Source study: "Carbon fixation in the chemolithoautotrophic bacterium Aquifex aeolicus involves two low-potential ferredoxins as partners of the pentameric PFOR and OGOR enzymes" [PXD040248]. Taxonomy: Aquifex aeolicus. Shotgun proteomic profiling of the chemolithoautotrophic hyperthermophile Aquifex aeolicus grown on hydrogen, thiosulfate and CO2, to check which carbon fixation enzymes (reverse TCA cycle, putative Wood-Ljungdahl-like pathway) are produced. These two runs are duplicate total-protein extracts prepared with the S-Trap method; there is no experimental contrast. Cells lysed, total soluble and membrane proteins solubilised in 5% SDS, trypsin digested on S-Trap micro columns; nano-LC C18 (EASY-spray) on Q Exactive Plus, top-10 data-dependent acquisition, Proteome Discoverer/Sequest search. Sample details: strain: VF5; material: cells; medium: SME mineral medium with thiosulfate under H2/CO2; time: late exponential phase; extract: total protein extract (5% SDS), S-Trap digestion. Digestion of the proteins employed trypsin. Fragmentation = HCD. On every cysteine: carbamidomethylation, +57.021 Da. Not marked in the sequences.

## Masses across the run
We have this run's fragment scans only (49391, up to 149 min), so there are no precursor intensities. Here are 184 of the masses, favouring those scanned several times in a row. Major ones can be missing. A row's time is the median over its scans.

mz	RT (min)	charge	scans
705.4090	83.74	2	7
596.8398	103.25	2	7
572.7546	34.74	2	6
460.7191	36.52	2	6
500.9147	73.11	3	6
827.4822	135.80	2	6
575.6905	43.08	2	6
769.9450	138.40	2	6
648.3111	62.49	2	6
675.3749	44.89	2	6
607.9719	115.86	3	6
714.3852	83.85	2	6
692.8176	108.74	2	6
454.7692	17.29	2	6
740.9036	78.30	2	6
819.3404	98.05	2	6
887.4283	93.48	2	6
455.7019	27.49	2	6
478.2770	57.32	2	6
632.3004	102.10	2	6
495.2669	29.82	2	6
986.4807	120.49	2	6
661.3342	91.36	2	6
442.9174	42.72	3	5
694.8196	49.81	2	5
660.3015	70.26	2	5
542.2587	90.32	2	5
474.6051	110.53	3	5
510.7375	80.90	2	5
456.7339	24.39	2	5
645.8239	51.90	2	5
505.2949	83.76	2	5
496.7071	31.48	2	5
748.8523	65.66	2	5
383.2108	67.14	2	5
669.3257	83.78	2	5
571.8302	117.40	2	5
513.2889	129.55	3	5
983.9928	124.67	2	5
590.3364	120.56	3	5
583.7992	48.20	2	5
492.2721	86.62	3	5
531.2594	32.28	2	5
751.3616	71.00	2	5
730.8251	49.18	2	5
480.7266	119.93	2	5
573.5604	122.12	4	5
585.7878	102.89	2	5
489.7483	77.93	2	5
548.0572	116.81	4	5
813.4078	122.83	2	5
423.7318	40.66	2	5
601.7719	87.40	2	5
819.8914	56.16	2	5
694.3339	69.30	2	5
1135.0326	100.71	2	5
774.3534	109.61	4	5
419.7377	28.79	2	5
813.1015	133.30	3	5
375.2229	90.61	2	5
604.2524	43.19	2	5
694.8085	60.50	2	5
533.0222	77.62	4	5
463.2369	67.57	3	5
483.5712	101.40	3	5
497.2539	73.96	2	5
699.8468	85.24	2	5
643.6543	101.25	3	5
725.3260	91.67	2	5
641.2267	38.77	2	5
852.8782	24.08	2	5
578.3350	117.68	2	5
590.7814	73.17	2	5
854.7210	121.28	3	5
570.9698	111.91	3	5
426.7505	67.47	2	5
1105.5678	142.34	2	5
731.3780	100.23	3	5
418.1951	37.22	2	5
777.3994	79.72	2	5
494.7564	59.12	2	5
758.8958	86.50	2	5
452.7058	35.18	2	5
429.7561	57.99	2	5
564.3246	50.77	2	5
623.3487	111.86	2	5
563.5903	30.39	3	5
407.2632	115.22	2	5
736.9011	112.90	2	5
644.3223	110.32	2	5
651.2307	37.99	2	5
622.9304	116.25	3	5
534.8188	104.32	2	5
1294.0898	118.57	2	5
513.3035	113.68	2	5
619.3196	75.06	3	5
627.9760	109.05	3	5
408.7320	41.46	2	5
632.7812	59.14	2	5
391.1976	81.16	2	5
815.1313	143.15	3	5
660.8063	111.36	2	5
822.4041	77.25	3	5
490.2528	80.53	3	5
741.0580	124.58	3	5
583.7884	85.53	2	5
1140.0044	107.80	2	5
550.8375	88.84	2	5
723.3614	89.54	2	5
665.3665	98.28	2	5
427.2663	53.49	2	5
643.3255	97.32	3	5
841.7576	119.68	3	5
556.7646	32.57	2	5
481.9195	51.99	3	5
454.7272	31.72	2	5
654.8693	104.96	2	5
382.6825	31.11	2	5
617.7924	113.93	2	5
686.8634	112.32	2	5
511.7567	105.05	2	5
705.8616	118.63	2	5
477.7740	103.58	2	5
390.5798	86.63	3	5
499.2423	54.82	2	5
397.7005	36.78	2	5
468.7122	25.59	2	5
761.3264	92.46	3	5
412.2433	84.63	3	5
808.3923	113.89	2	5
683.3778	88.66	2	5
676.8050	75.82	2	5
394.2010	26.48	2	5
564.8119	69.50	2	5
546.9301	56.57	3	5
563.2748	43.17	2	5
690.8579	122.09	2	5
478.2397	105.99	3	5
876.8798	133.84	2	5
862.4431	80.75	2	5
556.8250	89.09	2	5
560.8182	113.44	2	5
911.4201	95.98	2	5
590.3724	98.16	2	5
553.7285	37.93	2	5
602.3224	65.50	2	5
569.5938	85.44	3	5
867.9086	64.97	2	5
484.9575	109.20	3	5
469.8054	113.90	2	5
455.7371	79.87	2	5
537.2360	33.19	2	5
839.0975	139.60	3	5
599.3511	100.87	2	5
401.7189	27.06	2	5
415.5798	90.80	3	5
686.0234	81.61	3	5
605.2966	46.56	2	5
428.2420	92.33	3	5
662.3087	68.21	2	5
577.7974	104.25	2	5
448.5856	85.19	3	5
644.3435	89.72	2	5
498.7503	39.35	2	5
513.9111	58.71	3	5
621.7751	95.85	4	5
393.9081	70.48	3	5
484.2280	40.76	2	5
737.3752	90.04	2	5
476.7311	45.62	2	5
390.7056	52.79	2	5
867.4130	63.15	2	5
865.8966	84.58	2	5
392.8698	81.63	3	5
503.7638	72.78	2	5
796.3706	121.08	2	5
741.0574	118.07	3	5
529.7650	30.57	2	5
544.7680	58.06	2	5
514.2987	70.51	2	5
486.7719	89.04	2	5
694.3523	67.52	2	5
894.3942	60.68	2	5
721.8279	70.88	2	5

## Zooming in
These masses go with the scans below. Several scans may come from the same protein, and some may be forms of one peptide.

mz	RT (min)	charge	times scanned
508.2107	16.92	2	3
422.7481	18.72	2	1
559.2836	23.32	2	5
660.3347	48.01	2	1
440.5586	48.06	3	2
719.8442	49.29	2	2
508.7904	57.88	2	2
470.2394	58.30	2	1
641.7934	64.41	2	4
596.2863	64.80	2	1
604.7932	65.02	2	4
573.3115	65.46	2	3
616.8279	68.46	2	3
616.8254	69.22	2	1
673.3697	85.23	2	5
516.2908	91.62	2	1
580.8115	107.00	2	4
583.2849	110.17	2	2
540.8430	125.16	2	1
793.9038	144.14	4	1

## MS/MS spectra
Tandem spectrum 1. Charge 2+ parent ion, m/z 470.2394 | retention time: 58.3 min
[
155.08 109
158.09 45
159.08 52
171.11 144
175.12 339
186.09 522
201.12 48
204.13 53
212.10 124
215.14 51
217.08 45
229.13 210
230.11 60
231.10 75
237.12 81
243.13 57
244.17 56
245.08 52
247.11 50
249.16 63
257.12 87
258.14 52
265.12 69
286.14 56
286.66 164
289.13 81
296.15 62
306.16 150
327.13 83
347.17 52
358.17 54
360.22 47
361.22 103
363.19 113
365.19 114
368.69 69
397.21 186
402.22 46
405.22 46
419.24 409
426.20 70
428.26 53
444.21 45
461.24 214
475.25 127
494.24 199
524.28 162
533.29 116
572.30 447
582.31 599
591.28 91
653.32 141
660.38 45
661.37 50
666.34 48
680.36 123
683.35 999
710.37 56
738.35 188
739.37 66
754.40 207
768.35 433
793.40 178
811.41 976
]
Peptide matches:
* GAGATYLMR 99%
Source protein: Uncharacterized protein aq_545 (aq_545, O66822)
Assigned peaks: 158.09 (a3) | 175.12 (y1) | 186.09 (b3) | 212.10 (internal GAT-18) | 229.13 (a4) | 230.11 (internal GAT) | 237.12 (internal TY-28) | 247.11 (internal TY-18) | 257.12 (b4) | 265.12 (internal TY) | 289.13 (y2-17) | 306.16 (y2) | 358.17 (b5) | 368.69 (y6-18^2+) | 397.21 (y7-18^2+) | 402.22 (y3-17) | 419.24 (y3) | 461.24 (parent-18^2+) | 582.31 (y4) | 683.35 (y5) | 754.40 (y6) | 793.40 (y7-18) | 811.41 (y7)

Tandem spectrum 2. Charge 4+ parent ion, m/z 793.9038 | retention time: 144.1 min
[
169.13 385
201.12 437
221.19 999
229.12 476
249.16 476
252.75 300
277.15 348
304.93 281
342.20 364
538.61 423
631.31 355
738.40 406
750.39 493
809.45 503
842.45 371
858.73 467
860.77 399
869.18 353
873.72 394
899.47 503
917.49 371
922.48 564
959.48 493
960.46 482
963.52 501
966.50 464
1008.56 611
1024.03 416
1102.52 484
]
Peptide matches: unknown

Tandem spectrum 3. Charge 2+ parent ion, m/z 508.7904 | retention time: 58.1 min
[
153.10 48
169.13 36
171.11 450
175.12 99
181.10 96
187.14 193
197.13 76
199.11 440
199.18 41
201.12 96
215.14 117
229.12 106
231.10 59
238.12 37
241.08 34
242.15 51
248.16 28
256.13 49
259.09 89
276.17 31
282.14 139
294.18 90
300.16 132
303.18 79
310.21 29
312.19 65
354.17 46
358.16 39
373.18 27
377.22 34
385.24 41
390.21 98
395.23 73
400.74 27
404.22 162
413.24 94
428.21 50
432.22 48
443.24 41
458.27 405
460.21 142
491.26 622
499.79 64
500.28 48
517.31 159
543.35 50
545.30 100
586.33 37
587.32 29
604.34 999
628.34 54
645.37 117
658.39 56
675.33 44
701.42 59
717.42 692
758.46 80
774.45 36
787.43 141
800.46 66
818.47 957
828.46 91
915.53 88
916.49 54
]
Peptide matches:
* TPTLLTNTR 99%
Source protein: Uncharacterized protein aq_545 (aq_545, O66822)
Assigned peaks: 171.11 (a2) | 175.12 (y1) | 181.10 (b2-18) | 187.14 (internal TL-28) | 197.13 (internal TL-18) | 199.11 (b2) | 215.14 (internal TL) | 276.17 (y2) | 282.14 (b3-18) | 294.18 (internal PTL-18) | 300.16 (b3) | 312.19 (internal PTL) | 373.18 (y3-17) | 385.24 (a4) | 390.21 (y3) | 395.23 (b4-18) | 400.74 (y7-18^2+) | 413.24 (b4) | 458.27 (y8^2+) | 491.26 (y4) | 499.79 (parent-18^2+) | 500.28 (parent-17^2+) | 586.33 (y5-18) | 587.32 (y5-17) | 604.34 (y5) | 717.42 (y6) | 800.46 (y7-18) | 818.47 (y7) | 915.53 (y8)

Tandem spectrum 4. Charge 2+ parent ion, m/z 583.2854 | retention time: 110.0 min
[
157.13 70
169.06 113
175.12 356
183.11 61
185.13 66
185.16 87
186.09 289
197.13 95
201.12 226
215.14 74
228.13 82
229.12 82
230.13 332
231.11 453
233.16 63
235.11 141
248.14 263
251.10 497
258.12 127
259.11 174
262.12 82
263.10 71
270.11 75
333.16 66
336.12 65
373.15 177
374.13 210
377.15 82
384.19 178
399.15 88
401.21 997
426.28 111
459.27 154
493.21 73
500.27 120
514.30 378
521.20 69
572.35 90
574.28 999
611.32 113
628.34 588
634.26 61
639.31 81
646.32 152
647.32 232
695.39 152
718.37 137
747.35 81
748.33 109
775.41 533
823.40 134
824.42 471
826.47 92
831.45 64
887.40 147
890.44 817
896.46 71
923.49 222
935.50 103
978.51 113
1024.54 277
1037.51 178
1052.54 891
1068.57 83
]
Peptide matches:
* QFDFNLPER 99%
Source protein: Threonine--tRNA ligase (thrS, O67583)
Assigned peaks: 175.12 (y1) | 228.13 (internal NL) | 235.11 (internal FD-28) | 248.14 (a2) | 258.12 (b2-18) | 259.11 (b2-17) | 262.12 (internal FN) | 263.10 (internal FD) | 373.15 (b3-18) | 374.13 (b3-17) | 377.15 (internal DFN) | 384.19 (y3-17) | 401.21 (y3) | 514.30 (y4) | 521.20 (b4-17) | 574.28 (parent-18^2+) | 611.32 (y5-17) | 628.34 (y5) | 634.26 (b5-18) | 747.35 (b6-18) | 748.33 (b6-17) | 775.41 (y6) | 890.44 (y7) | 1037.51 (y8)

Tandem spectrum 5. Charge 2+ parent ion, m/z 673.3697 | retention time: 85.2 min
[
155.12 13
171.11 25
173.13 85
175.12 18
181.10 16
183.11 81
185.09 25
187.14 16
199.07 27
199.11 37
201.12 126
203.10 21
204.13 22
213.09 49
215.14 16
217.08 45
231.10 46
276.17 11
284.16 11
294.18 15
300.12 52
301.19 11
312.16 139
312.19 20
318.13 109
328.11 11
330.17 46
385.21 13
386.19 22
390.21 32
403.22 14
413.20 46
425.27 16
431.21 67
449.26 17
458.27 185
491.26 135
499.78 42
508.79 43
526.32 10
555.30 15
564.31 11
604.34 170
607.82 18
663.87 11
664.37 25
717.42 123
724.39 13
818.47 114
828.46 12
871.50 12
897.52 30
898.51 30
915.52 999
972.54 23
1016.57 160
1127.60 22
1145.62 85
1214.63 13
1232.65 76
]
Against scan 3, this peptide measures about 329.16 Da heavier. Shared peaks include that scan's y2, y3, y4, y5, y6, y7, y8 and y8^2+.
Peptide matches:
* LSETPTLLTNTR 99%
Source protein: Uncharacterized protein aq_545 (aq_545, O66822)
Assigned peaks: 171.11 (internal TP-28) | 173.13 (a2) | 175.12 (y1) | 181.10 (internal TP-18) | 183.11 (b2-18) | 187.14 (internal TL-28) | 199.07 (internal SE-18) | 199.11 (internal TP) | 201.12 (b2) | 203.10 (internal ET-28) | 213.09 (internal ET-18) | 215.14 (internal TL) | 217.08 (internal SE) | 231.10 (internal ET) | 276.17 (y2) | 294.18 (internal PTL-18) | 300.12 (internal SET-18) | 312.16 (b3-18) | 312.19 (internal PTL) | 318.13 (internal SET) | 330.17 (b3) | 390.21 (y3) | 403.22 (a4) | 413.20 (b4-18) | 425.27 (internal PTLL) | 431.21 (b4) | 449.26 (y8-18^2+) | 458.27 (y8^2+) | 491.26 (y4) | 499.78 (y9-18^2+) | 508.79 (y9^2+) | 526.32 (internal PTLLT) | 564.31 (y10-18^2+) | 604.34 (y5) | 607.82 (y11-18^2+) | 664.37 (parent-18^2+) | 717.42 (y6) | 724.39 (b7-18) | 818.47 (y7) | 897.52 (y8-18) | 915.52 (y8) | 1016.57 (y9) | 1127.60 (y10-18) | 1145.62 (y10) | 1214.63 (y11-18) | 1232.65 (y11)

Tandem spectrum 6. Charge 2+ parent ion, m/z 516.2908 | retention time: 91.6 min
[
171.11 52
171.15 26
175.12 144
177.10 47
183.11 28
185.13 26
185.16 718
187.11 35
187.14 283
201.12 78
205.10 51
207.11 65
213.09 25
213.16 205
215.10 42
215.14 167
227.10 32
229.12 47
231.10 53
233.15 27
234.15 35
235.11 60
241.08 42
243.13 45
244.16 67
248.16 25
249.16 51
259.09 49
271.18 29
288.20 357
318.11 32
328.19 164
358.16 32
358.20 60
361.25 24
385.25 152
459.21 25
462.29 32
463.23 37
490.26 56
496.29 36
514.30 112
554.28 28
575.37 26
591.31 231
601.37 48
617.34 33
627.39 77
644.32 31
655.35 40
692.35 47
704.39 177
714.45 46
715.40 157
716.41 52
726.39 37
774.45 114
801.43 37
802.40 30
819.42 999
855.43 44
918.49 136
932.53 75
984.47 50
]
Peptide matches:
* IVDITSDLR 99%
Source protein: Uncharacterized protein aq_545 (aq_545, O66822)
Assigned peaks: 175.12 (y1) | 185.16 (a2) | 187.11 (internal VD-28) | 187.14 (internal IT-28) | 201.12 (internal DI-28) | 213.16 (b2) | 215.10 (internal VD) | 215.14 (internal IT) | 229.12 (internal DI) | 271.18 (y2-17) | 288.20 (y2) | 328.19 (b3) | 490.26 (y4) | 591.31 (y5) | 704.39 (y6) | 819.42 (y7) | 918.49 (y8)

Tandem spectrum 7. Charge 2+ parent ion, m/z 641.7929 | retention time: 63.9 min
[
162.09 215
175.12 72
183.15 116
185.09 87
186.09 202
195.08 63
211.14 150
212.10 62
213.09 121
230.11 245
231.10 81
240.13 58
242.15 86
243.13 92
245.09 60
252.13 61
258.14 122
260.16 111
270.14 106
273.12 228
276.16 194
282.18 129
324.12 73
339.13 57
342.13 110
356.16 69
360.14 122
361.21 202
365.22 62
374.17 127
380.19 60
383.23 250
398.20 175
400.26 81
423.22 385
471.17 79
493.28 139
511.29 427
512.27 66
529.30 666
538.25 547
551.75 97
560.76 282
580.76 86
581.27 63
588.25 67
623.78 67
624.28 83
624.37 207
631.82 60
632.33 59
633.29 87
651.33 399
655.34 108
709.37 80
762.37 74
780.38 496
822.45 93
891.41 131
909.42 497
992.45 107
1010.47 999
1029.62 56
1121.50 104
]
Peptide matches:
* SGQTEEIDFEK 99%
Source protein: Uncharacterized protein aq_545 (aq_545, O66822)
Assigned peaks: 186.09 (internal GQ) | 212.10 (internal QT-18) | 213.09 (internal TE-18) | 230.11 (internal QT) | 231.10 (internal TE) | 243.13 (internal EI) | 258.14 (y2-18) | 273.12 (b3) | 276.16 (y2) | 342.13 (internal TEE-18) | 356.16 (b4-18) | 360.14 (internal TEE) | 374.17 (b4) | 423.22 (y3) | 538.25 (y4) | 560.76 (y9-18^2+) | 633.29 (parent-17^2+) | 651.33 (y5) | 762.37 (y6-18) | 780.38 (y6) | 891.41 (y7-18) | 909.42 (y7) | 992.45 (y8-18) | 1010.47 (y8) | 1121.50 (y9-17)

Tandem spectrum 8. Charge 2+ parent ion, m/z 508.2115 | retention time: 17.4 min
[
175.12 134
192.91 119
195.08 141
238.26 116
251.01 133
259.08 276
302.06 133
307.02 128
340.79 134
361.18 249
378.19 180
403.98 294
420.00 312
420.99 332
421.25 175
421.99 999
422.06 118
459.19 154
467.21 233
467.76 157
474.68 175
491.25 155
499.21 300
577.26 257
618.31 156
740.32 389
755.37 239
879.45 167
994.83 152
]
Peptide matches:
* QM[Oxidation]YTDGER 85%
* something unlisted 15%
Source protein: Uncharacterized protein aq_545 (aq_545, O66822)
Assigned peaks: 175.12 (y1) | 259.08 (b2-17) | 361.18 (y3) | 459.19 (y4-17) | 499.21 (parent-18^2+) | 577.26 (y5) | 740.32 (y6)

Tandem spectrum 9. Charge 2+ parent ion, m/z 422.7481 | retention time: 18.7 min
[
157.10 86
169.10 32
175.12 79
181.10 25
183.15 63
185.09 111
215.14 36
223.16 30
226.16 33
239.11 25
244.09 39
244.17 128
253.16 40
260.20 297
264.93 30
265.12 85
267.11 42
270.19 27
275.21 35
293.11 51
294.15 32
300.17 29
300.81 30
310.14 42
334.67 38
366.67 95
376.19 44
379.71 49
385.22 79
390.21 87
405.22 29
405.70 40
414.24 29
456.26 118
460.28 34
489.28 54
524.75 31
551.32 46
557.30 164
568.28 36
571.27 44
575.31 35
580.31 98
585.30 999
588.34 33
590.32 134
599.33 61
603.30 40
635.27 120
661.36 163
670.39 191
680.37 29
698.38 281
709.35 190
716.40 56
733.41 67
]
Peptide matches:
* IRDAELK 95%
Source protein: Threonine--tRNA ligase (thrS, O67583)
Assigned peaks: 253.16 (b2-17) | 260.20 (y2) | 270.19 (b2) | 385.22 (b3) | 414.24 (parent-17^2+) | 456.26 (b4) | 460.28 (y4) | 557.30 (a5) | 568.28 (b5-17) | 575.31 (y5) | 585.30 (b5) | 670.39 (a6) | 680.37 (b6-18) | 698.38 (b6)

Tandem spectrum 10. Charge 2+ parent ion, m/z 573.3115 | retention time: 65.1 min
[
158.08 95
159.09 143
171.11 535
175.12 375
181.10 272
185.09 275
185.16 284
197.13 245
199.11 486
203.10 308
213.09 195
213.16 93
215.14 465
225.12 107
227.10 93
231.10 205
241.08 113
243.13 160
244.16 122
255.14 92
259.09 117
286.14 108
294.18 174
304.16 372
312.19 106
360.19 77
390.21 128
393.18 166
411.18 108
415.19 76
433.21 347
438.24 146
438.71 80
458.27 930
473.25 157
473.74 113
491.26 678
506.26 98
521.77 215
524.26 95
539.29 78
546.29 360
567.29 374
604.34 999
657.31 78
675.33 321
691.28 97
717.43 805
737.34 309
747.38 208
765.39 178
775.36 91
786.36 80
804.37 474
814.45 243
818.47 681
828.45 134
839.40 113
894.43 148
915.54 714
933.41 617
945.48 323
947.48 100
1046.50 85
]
Relative to scan 3, the neutral mass is about 129.04 Da heavier. Shared peaks include that scan's y1, y3, y4, y5, y6, y7 and y8^2+.
Peptide matches:
* ETPTLLTNTR 99%
Source protein: Uncharacterized protein aq_545 (aq_545, O66822)
Assigned peaks: 175.12 (y1) | 203.10 (a2) | 213.09 (b2-18) | 231.10 (b2) | 294.18 (internal PTL-18) | 312.19 (internal PTL) | 390.21 (y3) | 411.18 (b4-18) | 458.27 (y8^2+) | 473.25 (y4-18) | 491.26 (y4) | 604.34 (y5) | 717.43 (y6) | 818.47 (y7)

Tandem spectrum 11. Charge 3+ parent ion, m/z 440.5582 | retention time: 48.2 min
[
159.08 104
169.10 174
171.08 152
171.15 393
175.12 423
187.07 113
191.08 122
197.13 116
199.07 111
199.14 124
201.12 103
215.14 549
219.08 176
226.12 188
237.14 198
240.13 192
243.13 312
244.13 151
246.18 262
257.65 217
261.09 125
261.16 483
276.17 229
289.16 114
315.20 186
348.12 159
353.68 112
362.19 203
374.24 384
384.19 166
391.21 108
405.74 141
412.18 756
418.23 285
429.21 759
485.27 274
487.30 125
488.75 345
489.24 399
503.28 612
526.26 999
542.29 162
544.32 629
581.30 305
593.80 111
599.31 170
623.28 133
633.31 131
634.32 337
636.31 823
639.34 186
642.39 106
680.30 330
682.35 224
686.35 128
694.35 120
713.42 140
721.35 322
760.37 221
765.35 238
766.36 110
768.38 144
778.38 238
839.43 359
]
Peptide matches:
* KEGNLGSMELNK 99%
Source protein: Threonine--tRNA ligase (thrS, O67583)
Assigned peaks: 240.13 (b2-18) | 244.13 (y2-17) | 261.16 (y2) | 348.12 (internal SME) | 374.24 (y3) | 412.18 (b4-17) | 429.21 (b4) | 485.27 (y4-18) | 503.28 (y4) | 542.29 (b5) | 599.31 (b6) | 634.32 (y5) | 686.35 (b7) | 721.35 (y6) | 760.37 (y7-18) | 778.38 (y7)

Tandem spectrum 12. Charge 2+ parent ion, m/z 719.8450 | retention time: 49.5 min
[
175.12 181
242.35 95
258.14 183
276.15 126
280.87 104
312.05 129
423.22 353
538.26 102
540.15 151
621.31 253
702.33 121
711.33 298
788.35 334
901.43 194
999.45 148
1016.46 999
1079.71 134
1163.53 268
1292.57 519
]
Peptide matches:
* RSGQTEEIDFEK 90%
Source protein: Uncharacterized protein aq_545 (aq_545, O66822)
Assigned peaks: 258.14 (y2-18) | 276.15 (y2) | 423.22 (y3) | 711.33 (parent-17^2+) | 788.35 (b7) | 901.43 (b8) | 999.45 (b9-17) | 1016.46 (b9) | 1163.53 (b10) | 1292.57 (b11)

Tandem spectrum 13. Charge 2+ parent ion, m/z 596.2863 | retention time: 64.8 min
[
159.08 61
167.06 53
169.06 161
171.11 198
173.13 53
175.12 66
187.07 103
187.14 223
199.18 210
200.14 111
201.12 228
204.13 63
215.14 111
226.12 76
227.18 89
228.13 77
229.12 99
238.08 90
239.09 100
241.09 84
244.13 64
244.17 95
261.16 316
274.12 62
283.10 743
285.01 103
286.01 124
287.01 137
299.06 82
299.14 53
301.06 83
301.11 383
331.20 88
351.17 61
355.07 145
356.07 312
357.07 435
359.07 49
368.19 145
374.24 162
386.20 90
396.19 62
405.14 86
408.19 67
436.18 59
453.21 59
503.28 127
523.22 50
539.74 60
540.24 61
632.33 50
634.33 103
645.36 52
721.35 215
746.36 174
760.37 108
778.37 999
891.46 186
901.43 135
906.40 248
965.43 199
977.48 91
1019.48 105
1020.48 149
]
Compared with scan 11, the neutral mass is about 128.09 Da lighter. Shared peaks include that scan's y2, y3, y4, y5, y6 and y7. Shifted by that mass: scan 11's b4 to 301.11 (b3 here).
Peptide matches:
* EGNLGSMELNK 99%
Source protein: Threonine--tRNA ligase (thrS, O67583)
Assigned peaks: 159.08 (a2) | 169.06 (b2-18) | 187.07 (b2) | 200.14 (internal NL-28) | 228.13 (internal NL) | 244.13 (y2-17) | 261.16 (y2) | 283.10 (b3-18) | 301.11 (b3) | 374.24 (y3) | 396.19 (b4-18) | 405.14 (internal GSME) | 453.21 (b5-18) | 503.28 (y4) | 540.24 (b6-18) | 634.33 (y5) | 721.35 (y6) | 760.37 (y7-18) | 778.37 (y7) | 891.46 (y8)
Apparently also in the isolation window: GILCNSVDSPK, 2+, precursor 595.30. Ions: 171.11 (b2) | 244.17 (y2) | 331.20 (y3) | 632.33 (y6) | 746.36 (y7) | 906.40 (y8) | 1019.48 (y9)

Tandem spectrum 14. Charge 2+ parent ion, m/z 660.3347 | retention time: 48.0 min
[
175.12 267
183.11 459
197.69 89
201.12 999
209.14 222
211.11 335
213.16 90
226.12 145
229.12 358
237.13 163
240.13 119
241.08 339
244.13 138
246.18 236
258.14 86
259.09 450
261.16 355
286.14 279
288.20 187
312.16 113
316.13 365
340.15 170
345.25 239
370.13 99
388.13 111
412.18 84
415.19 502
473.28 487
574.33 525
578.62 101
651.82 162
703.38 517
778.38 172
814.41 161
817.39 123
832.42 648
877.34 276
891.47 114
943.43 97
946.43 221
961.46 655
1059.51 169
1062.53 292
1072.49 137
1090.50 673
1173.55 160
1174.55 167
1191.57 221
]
Against scan 13, the neutral mass is about 128.10 Da heavier. Recurring here: scan 13's y2, y7 and y8.
Peptide matches:
* KEGNLGSMELNK 99%
Source protein: Threonine--tRNA ligase (thrS, O67583)
Assigned peaks: 240.13 (b2-18) | 244.13 (y2-17) | 258.14 (b2) | 261.16 (y2) | 412.18 (b4-17) | 651.82 (parent-17^2+) | 778.38 (y7) | 817.39 (b8) | 891.47 (y8) | 946.43 (b9) | 1059.51 (b10) | 1062.53 (y10) | 1173.55 (b11) | 1174.55 (y11-17) | 1191.57 (y11)

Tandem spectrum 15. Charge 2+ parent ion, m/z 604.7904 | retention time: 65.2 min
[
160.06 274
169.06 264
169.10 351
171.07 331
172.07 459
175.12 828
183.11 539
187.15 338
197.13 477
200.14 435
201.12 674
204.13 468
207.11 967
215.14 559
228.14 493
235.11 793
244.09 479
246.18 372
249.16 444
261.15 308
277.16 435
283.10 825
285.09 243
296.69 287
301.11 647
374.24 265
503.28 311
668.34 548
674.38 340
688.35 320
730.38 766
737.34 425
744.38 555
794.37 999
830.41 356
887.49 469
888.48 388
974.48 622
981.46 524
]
Peptide matches:
* EGNLGSM[Oxidation]ELNK isolated at M+1 90%
Source protein: Threonine--tRNA ligase (thrS, O67583)
Assigned peaks: 169.06 (b2-18) | 261.15 (y2) | 283.10 (b3-18) | 301.11 (b3) | 374.24 (y3) | 503.28 (y4) | 737.34 (y6) | 794.37 (y7)

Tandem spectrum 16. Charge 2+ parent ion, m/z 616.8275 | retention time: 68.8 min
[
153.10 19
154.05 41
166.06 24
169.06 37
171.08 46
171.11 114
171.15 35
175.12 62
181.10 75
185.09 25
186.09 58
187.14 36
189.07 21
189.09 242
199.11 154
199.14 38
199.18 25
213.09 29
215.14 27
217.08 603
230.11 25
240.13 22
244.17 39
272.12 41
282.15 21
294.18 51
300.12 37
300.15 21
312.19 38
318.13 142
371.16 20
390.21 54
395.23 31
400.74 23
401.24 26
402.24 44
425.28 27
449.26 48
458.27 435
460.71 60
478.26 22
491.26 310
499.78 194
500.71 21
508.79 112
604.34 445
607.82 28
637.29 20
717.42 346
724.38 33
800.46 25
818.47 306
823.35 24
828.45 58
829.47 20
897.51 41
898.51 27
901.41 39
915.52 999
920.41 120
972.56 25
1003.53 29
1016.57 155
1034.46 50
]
Against scan 10, the neutral mass is about 87.03 Da heavier. Recurring here: scan 10's y1, y3, y4, y5, y6, y7 and y8^2+. Moved by the same mass: scan 10's b2 to 318.13 (b3 here).
Peptide matches:
* SETPTLLTNTR 99%
Source protein: Uncharacterized protein aq_545 (aq_545, O66822)
Assigned peaks: 171.11 (internal TP-28) | 175.12 (y1) | 181.10 (internal TP-18) | 187.14 (internal TL-28) | 189.09 (a2) | 199.11 (internal TP) | 215.14 (internal TL) | 217.08 (b2) | 282.15 (internal TPT-18) | 294.18 (internal PTL-18) | 300.12 (b3-18) | 300.15 (internal TPT) | 312.19 (internal PTL) | 318.13 (b3) | 390.21 (y3) | 400.74 (y7-18^2+) | 425.28 (internal PTLL) | 449.26 (y8-18^2+) | 458.27 (y8^2+) | 491.26 (y4) | 499.78 (y9-18^2+) | 508.79 (y9^2+) | 604.34 (y5) | 607.82 (parent-18^2+) | 717.42 (y6) | 724.38 (b7-18) | 800.46 (y7-18) | 818.47 (y7) | 897.51 (y8-18) | 898.51 (y8-17) | 915.52 (y8) | 1016.57 (y9)

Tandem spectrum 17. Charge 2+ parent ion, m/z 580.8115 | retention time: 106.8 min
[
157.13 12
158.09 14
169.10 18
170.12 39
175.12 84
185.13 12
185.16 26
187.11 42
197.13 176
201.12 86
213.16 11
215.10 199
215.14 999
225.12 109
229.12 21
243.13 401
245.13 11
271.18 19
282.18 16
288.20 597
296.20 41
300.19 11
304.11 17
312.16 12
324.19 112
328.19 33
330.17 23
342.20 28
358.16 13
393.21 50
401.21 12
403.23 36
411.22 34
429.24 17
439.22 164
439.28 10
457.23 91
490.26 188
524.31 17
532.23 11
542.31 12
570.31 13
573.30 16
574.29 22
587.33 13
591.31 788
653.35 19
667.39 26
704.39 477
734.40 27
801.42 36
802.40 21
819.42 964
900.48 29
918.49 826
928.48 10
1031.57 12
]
Compared with scan 6, this peptide measures about 129.04 Da heavier. Shared peaks include that scan's y1, y2, y4, y5, y6, y7 and y8. Moved by the same mass: that scan's b2 to 342.20 (b3 here), b3 to 457.23 (b4 here).
Peptide matches:
* EIVDITSDLR 99%
Source protein: Uncharacterized protein aq_545 (aq_545, O66822)
Assigned peaks: 158.09 (y1-17) | 175.12 (y1) | 185.16 (internal IV-28) | 201.12 (internal DI-28) | 213.16 (internal IV) | 215.14 (a2) | 225.12 (b2-18) | 229.12 (internal DI) | 243.13 (b2) | 271.18 (y2-17) | 288.20 (y2) | 304.11 (internal TSD) | 312.16 (internal DIT-18) | 324.19 (b3-18) | 328.19 (internal IVD) | 330.17 (internal DIT) | 342.20 (b3) | 401.21 (y7-18^2+) | 403.23 (y3) | 429.24 (a4) | 439.22 (b4-18) | 457.23 (b4) | 490.26 (y4) | 542.31 (a5) | 570.31 (b5) | 573.30 (y5-18) | 574.29 (y5-17) | 591.31 (y5) | 653.35 (b6-18) | 704.39 (y6) | 802.40 (y7-17) | 819.42 (y7) | 900.48 (y8-18) | 918.49 (y8) | 1031.57 (y9)

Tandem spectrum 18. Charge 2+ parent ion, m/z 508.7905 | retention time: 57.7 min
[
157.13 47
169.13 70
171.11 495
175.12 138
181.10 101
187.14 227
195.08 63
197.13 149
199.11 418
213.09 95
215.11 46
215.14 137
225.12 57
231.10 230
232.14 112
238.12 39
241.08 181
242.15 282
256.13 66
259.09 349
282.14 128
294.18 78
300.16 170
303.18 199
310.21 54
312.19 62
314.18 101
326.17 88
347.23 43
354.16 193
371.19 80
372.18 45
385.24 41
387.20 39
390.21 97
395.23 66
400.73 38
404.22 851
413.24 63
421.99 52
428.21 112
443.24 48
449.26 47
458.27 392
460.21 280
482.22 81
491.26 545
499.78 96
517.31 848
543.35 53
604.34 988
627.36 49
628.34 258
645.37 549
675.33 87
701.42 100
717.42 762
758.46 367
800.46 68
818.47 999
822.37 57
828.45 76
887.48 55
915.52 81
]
The same precursor as scan 3 and at about the same time. Shared peaks include that scan's y1, y3, y4, y5, y6, y7, y8 and y8^2+.
Peptide matches:
* TPTLLTNTR 99%
Source protein: Uncharacterized protein aq_545 (aq_545, O66822)
Assigned peaks: 171.11 (a2) | 175.12 (y1) | 181.10 (b2-18) | 187.14 (internal TL-28) | 197.13 (internal TL-18) | 199.11 (b2) | 215.14 (internal TL) | 282.14 (b3-18) | 294.18 (internal PTL-18) | 300.16 (b3) | 312.19 (internal PTL) | 385.24 (a4) | 390.21 (y3) | 395.23 (b4-18) | 400.73 (y7-18^2+) | 413.24 (b4) | 449.26 (y8-18^2+) | 458.27 (y8^2+) | 491.26 (y4) | 499.78 (parent-18^2+) | 604.34 (y5) | 717.42 (y6) | 800.46 (y7-18) | 818.47 (y7) | 915.52 (y8)

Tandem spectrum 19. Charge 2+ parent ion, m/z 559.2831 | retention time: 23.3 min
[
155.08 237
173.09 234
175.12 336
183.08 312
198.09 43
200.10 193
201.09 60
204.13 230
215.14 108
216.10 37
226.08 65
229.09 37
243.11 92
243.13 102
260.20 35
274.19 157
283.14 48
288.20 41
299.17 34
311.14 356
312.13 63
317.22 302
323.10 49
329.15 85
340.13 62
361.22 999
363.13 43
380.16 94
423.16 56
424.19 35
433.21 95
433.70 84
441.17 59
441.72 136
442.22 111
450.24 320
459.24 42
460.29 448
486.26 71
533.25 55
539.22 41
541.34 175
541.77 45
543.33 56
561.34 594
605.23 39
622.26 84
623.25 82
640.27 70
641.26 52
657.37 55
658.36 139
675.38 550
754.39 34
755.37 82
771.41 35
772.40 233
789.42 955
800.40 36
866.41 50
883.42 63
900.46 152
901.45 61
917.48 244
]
Peptide matches:
* EAQNNTVSVR 99%
Source protein: Threonine--tRNA ligase (thrS, O67583)
Assigned peaks: 173.09 (a2) | 175.12 (y1) | 183.08 (b2-18) | 198.09 (internal NT-18) | 200.10 (internal AQ) | 201.09 (b2) | 216.10 (internal NT) | 229.09 (internal NN) | 243.11 (internal QN) | 274.19 (y2) | 311.14 (b3-18) | 329.15 (b3) | 361.22 (y3) | 450.24 (y8-18^2+) | 459.24 (y8^2+) | 460.29 (y4) | 539.22 (b5-18) | 543.33 (y5-18) | 561.34 (y5) | 640.27 (b6-18) | 641.26 (b6-17) | 657.37 (y6-18) | 658.36 (y6-17) | 675.38 (y6) | 771.41 (y7-18) | 772.40 (y7-17) | 789.42 (y7) | 900.46 (y8-17) | 917.48 (y8)

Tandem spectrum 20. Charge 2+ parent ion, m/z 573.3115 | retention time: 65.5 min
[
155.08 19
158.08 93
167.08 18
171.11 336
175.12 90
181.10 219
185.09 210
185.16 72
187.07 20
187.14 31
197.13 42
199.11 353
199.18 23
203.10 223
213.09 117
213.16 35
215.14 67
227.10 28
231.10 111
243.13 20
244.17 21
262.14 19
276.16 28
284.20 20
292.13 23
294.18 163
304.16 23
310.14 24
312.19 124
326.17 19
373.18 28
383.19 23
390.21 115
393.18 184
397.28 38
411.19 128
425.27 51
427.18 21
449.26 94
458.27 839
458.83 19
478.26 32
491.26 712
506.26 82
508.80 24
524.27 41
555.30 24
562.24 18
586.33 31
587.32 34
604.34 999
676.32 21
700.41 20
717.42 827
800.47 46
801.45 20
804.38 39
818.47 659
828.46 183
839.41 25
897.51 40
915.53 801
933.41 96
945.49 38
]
Same precursor as scan 10 and at about the same time. The peaks in common include that scan's b2, y1, y3, y4, y5, y6, y7 and y8^2+.
Peptide matches:
* ETPTLLTNTR 99%
Source protein: Uncharacterized protein aq_545 (aq_545, O66822)
Assigned peaks: 171.11 (internal TP-28) | 175.12 (y1) | 181.10 (internal TP-18) | 187.14 (internal TL-28) | 197.13 (internal TL-18) | 199.11 (internal TP) | 203.10 (a2) | 213.09 (b2-18) | 215.14 (internal TL) | 231.10 (b2) | 276.16 (y2) | 294.18 (internal PTL-18) | 310.14 (b3-18) | 312.19 (internal PTL) | 373.18 (y3-17) | 390.21 (y3) | 411.19 (b4-18) | 425.27 (internal PTLL) | 449.26 (y8-18^2+) | 458.27 (y8^2+) | 491.26 (y4) | 508.80 (y9^2+) | 524.27 (b5-18) | 586.33 (y5-18) | 587.32 (y5-17) | 604.34 (y5) | 717.42 (y6) | 800.47 (y7-18) | 818.47 (y7) | 897.51 (y8-18) | 915.53 (y8)

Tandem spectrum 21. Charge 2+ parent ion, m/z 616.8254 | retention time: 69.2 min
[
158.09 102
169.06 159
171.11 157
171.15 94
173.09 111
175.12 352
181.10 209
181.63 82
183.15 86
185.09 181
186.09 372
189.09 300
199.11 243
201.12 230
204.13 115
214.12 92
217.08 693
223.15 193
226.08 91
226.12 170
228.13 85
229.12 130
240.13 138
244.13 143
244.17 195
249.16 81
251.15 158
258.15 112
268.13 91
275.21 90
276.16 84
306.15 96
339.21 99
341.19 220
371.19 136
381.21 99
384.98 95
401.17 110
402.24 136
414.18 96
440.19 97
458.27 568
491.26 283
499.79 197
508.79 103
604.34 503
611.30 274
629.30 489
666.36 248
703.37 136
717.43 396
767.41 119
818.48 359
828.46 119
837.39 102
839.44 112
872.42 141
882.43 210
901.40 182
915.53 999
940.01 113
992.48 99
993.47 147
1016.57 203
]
Same precursor as scan 16 and at about the same time. Shared peaks include scan 16's y4, y5, y6, y7, y8, y8^2+, y9 and y9^2+.
Peptide matches:
* SETPTLLTNTR 99%
Source protein: Uncharacterized protein aq_545 (aq_545, O66822)
Assigned peaks: 158.09 (y1-17) | 171.11 (internal TP-28) | 175.12 (y1) | 181.10 (internal TP-18) | 189.09 (a2) | 199.11 (internal TP) | 217.08 (b2) | 458.27 (y8^2+) | 491.26 (y4) | 499.79 (y9-18^2+) | 508.79 (y9^2+) | 604.34 (y5) | 611.30 (b6-18) | 717.43 (y6) | 818.48 (y7) | 915.53 (y8) | 1016.57 (y9)

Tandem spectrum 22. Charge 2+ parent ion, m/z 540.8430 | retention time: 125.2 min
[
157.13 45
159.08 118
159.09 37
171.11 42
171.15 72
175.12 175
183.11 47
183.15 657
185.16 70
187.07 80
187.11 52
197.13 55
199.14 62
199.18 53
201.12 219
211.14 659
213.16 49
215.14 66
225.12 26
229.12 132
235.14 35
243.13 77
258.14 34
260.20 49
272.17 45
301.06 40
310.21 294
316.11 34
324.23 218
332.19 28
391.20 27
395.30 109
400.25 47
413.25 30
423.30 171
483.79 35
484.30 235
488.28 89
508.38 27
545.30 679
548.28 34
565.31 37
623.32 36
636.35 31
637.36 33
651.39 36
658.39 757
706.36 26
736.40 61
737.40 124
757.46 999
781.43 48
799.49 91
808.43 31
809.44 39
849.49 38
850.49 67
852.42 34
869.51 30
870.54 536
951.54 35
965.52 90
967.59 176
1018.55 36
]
Peptide matches:
* IPVILVVGDR 99%
Source protein: Threonine--tRNA ligase (thrS, O67583)
Assigned peaks: 171.15 (internal VV-28) | 175.12 (y1) | 183.15 (a2) | 185.16 (internal VI-28) | 197.13 (internal PV) | 199.14 (internal VV) | 211.14 (b2) | 213.16 (internal VI) | 310.21 (b3) | 395.30 (a4) | 423.30 (b4) | 484.30 (y9^2+) | 545.30 (y5) | 658.39 (y6) | 870.54 (y8) | 967.59 (y9)

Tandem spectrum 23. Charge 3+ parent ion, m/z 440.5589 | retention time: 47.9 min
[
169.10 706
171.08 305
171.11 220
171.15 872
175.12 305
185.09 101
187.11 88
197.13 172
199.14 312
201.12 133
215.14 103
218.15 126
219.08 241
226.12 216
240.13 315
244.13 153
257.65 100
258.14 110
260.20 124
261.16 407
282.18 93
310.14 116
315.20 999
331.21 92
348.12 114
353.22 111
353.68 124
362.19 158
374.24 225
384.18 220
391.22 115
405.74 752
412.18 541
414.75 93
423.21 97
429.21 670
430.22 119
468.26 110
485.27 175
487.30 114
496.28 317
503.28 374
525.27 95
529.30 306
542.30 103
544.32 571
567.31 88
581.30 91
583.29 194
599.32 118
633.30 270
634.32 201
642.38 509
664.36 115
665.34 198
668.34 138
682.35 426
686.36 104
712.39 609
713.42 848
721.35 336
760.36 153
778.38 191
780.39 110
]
The same neutral mass as scan 14, at another charge and at about the same time. Shared peaks include scan 14's b2, y2 and y7.
Peptide matches:
* KEGNLGSMELNK 99%
Source protein: Threonine--tRNA ligase (thrS, O67583)
Assigned peaks: 240.13 (b2-18) | 244.13 (y2-17) | 258.14 (b2) | 261.16 (y2) | 348.12 (internal SME) | 374.24 (y3) | 412.18 (b4-17) | 429.21 (b4) | 485.27 (y4-18) | 503.28 (y4) | 525.27 (b5-17) | 581.30 (b6-18) | 599.32 (b6) | 634.32 (y5) | 721.35 (y6) | 760.36 (y7-18) | 778.38 (y7)

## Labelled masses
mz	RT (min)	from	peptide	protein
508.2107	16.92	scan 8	QM[Oxidation]YTDGER	aq_545
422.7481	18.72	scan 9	IRDAELK	thrS
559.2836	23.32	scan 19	EAQNNTVSVR	thrS
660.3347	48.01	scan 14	KEGNLGSMELNK	thrS
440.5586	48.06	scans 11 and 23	KEGNLGSMELNK	thrS
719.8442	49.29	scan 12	RSGQTEEIDFEK	aq_545
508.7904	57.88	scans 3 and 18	TPTLLTNTR	aq_545
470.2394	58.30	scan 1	GAGATYLMR	aq_545
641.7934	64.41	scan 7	SGQTEEIDFEK	aq_545
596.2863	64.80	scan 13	EGNLGSMELNK	thrS
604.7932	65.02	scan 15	EGNLGSM[Oxidation]ELNK isolated at M+1	thrS
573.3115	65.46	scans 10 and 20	ETPTLLTNTR	aq_545
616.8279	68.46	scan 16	SETPTLLTNTR	aq_545
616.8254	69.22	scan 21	SETPTLLTNTR	aq_545
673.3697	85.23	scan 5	LSETPTLLTNTR	aq_545
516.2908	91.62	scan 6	IVDITSDLR	aq_545
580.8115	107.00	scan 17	EIVDITSDLR	aq_545
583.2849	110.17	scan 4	QFDFNLPER	thrS
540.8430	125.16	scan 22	IPVILVVGDR	thrS
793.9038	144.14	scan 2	unknown	-

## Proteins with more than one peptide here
- Scans 1, 3, 5, 6, 7, 8, 10, 12, 16, 17, 18, 20 and 21: 10 peptides of Uncharacterized protein aq_545 (aq_545, O66822). These scans cover residues 2-9, 41-52, 57-65 and 69-90 of its 399 residues.
- Scans 4, 9, 11, 13, 14, 15, 19, 22 and 23: 6 peptides of Threonine--tRNA ligase (thrS, O67583). These scans cover residues 486-494, 584-590, 592-611 and 614-625 of its 638 residues.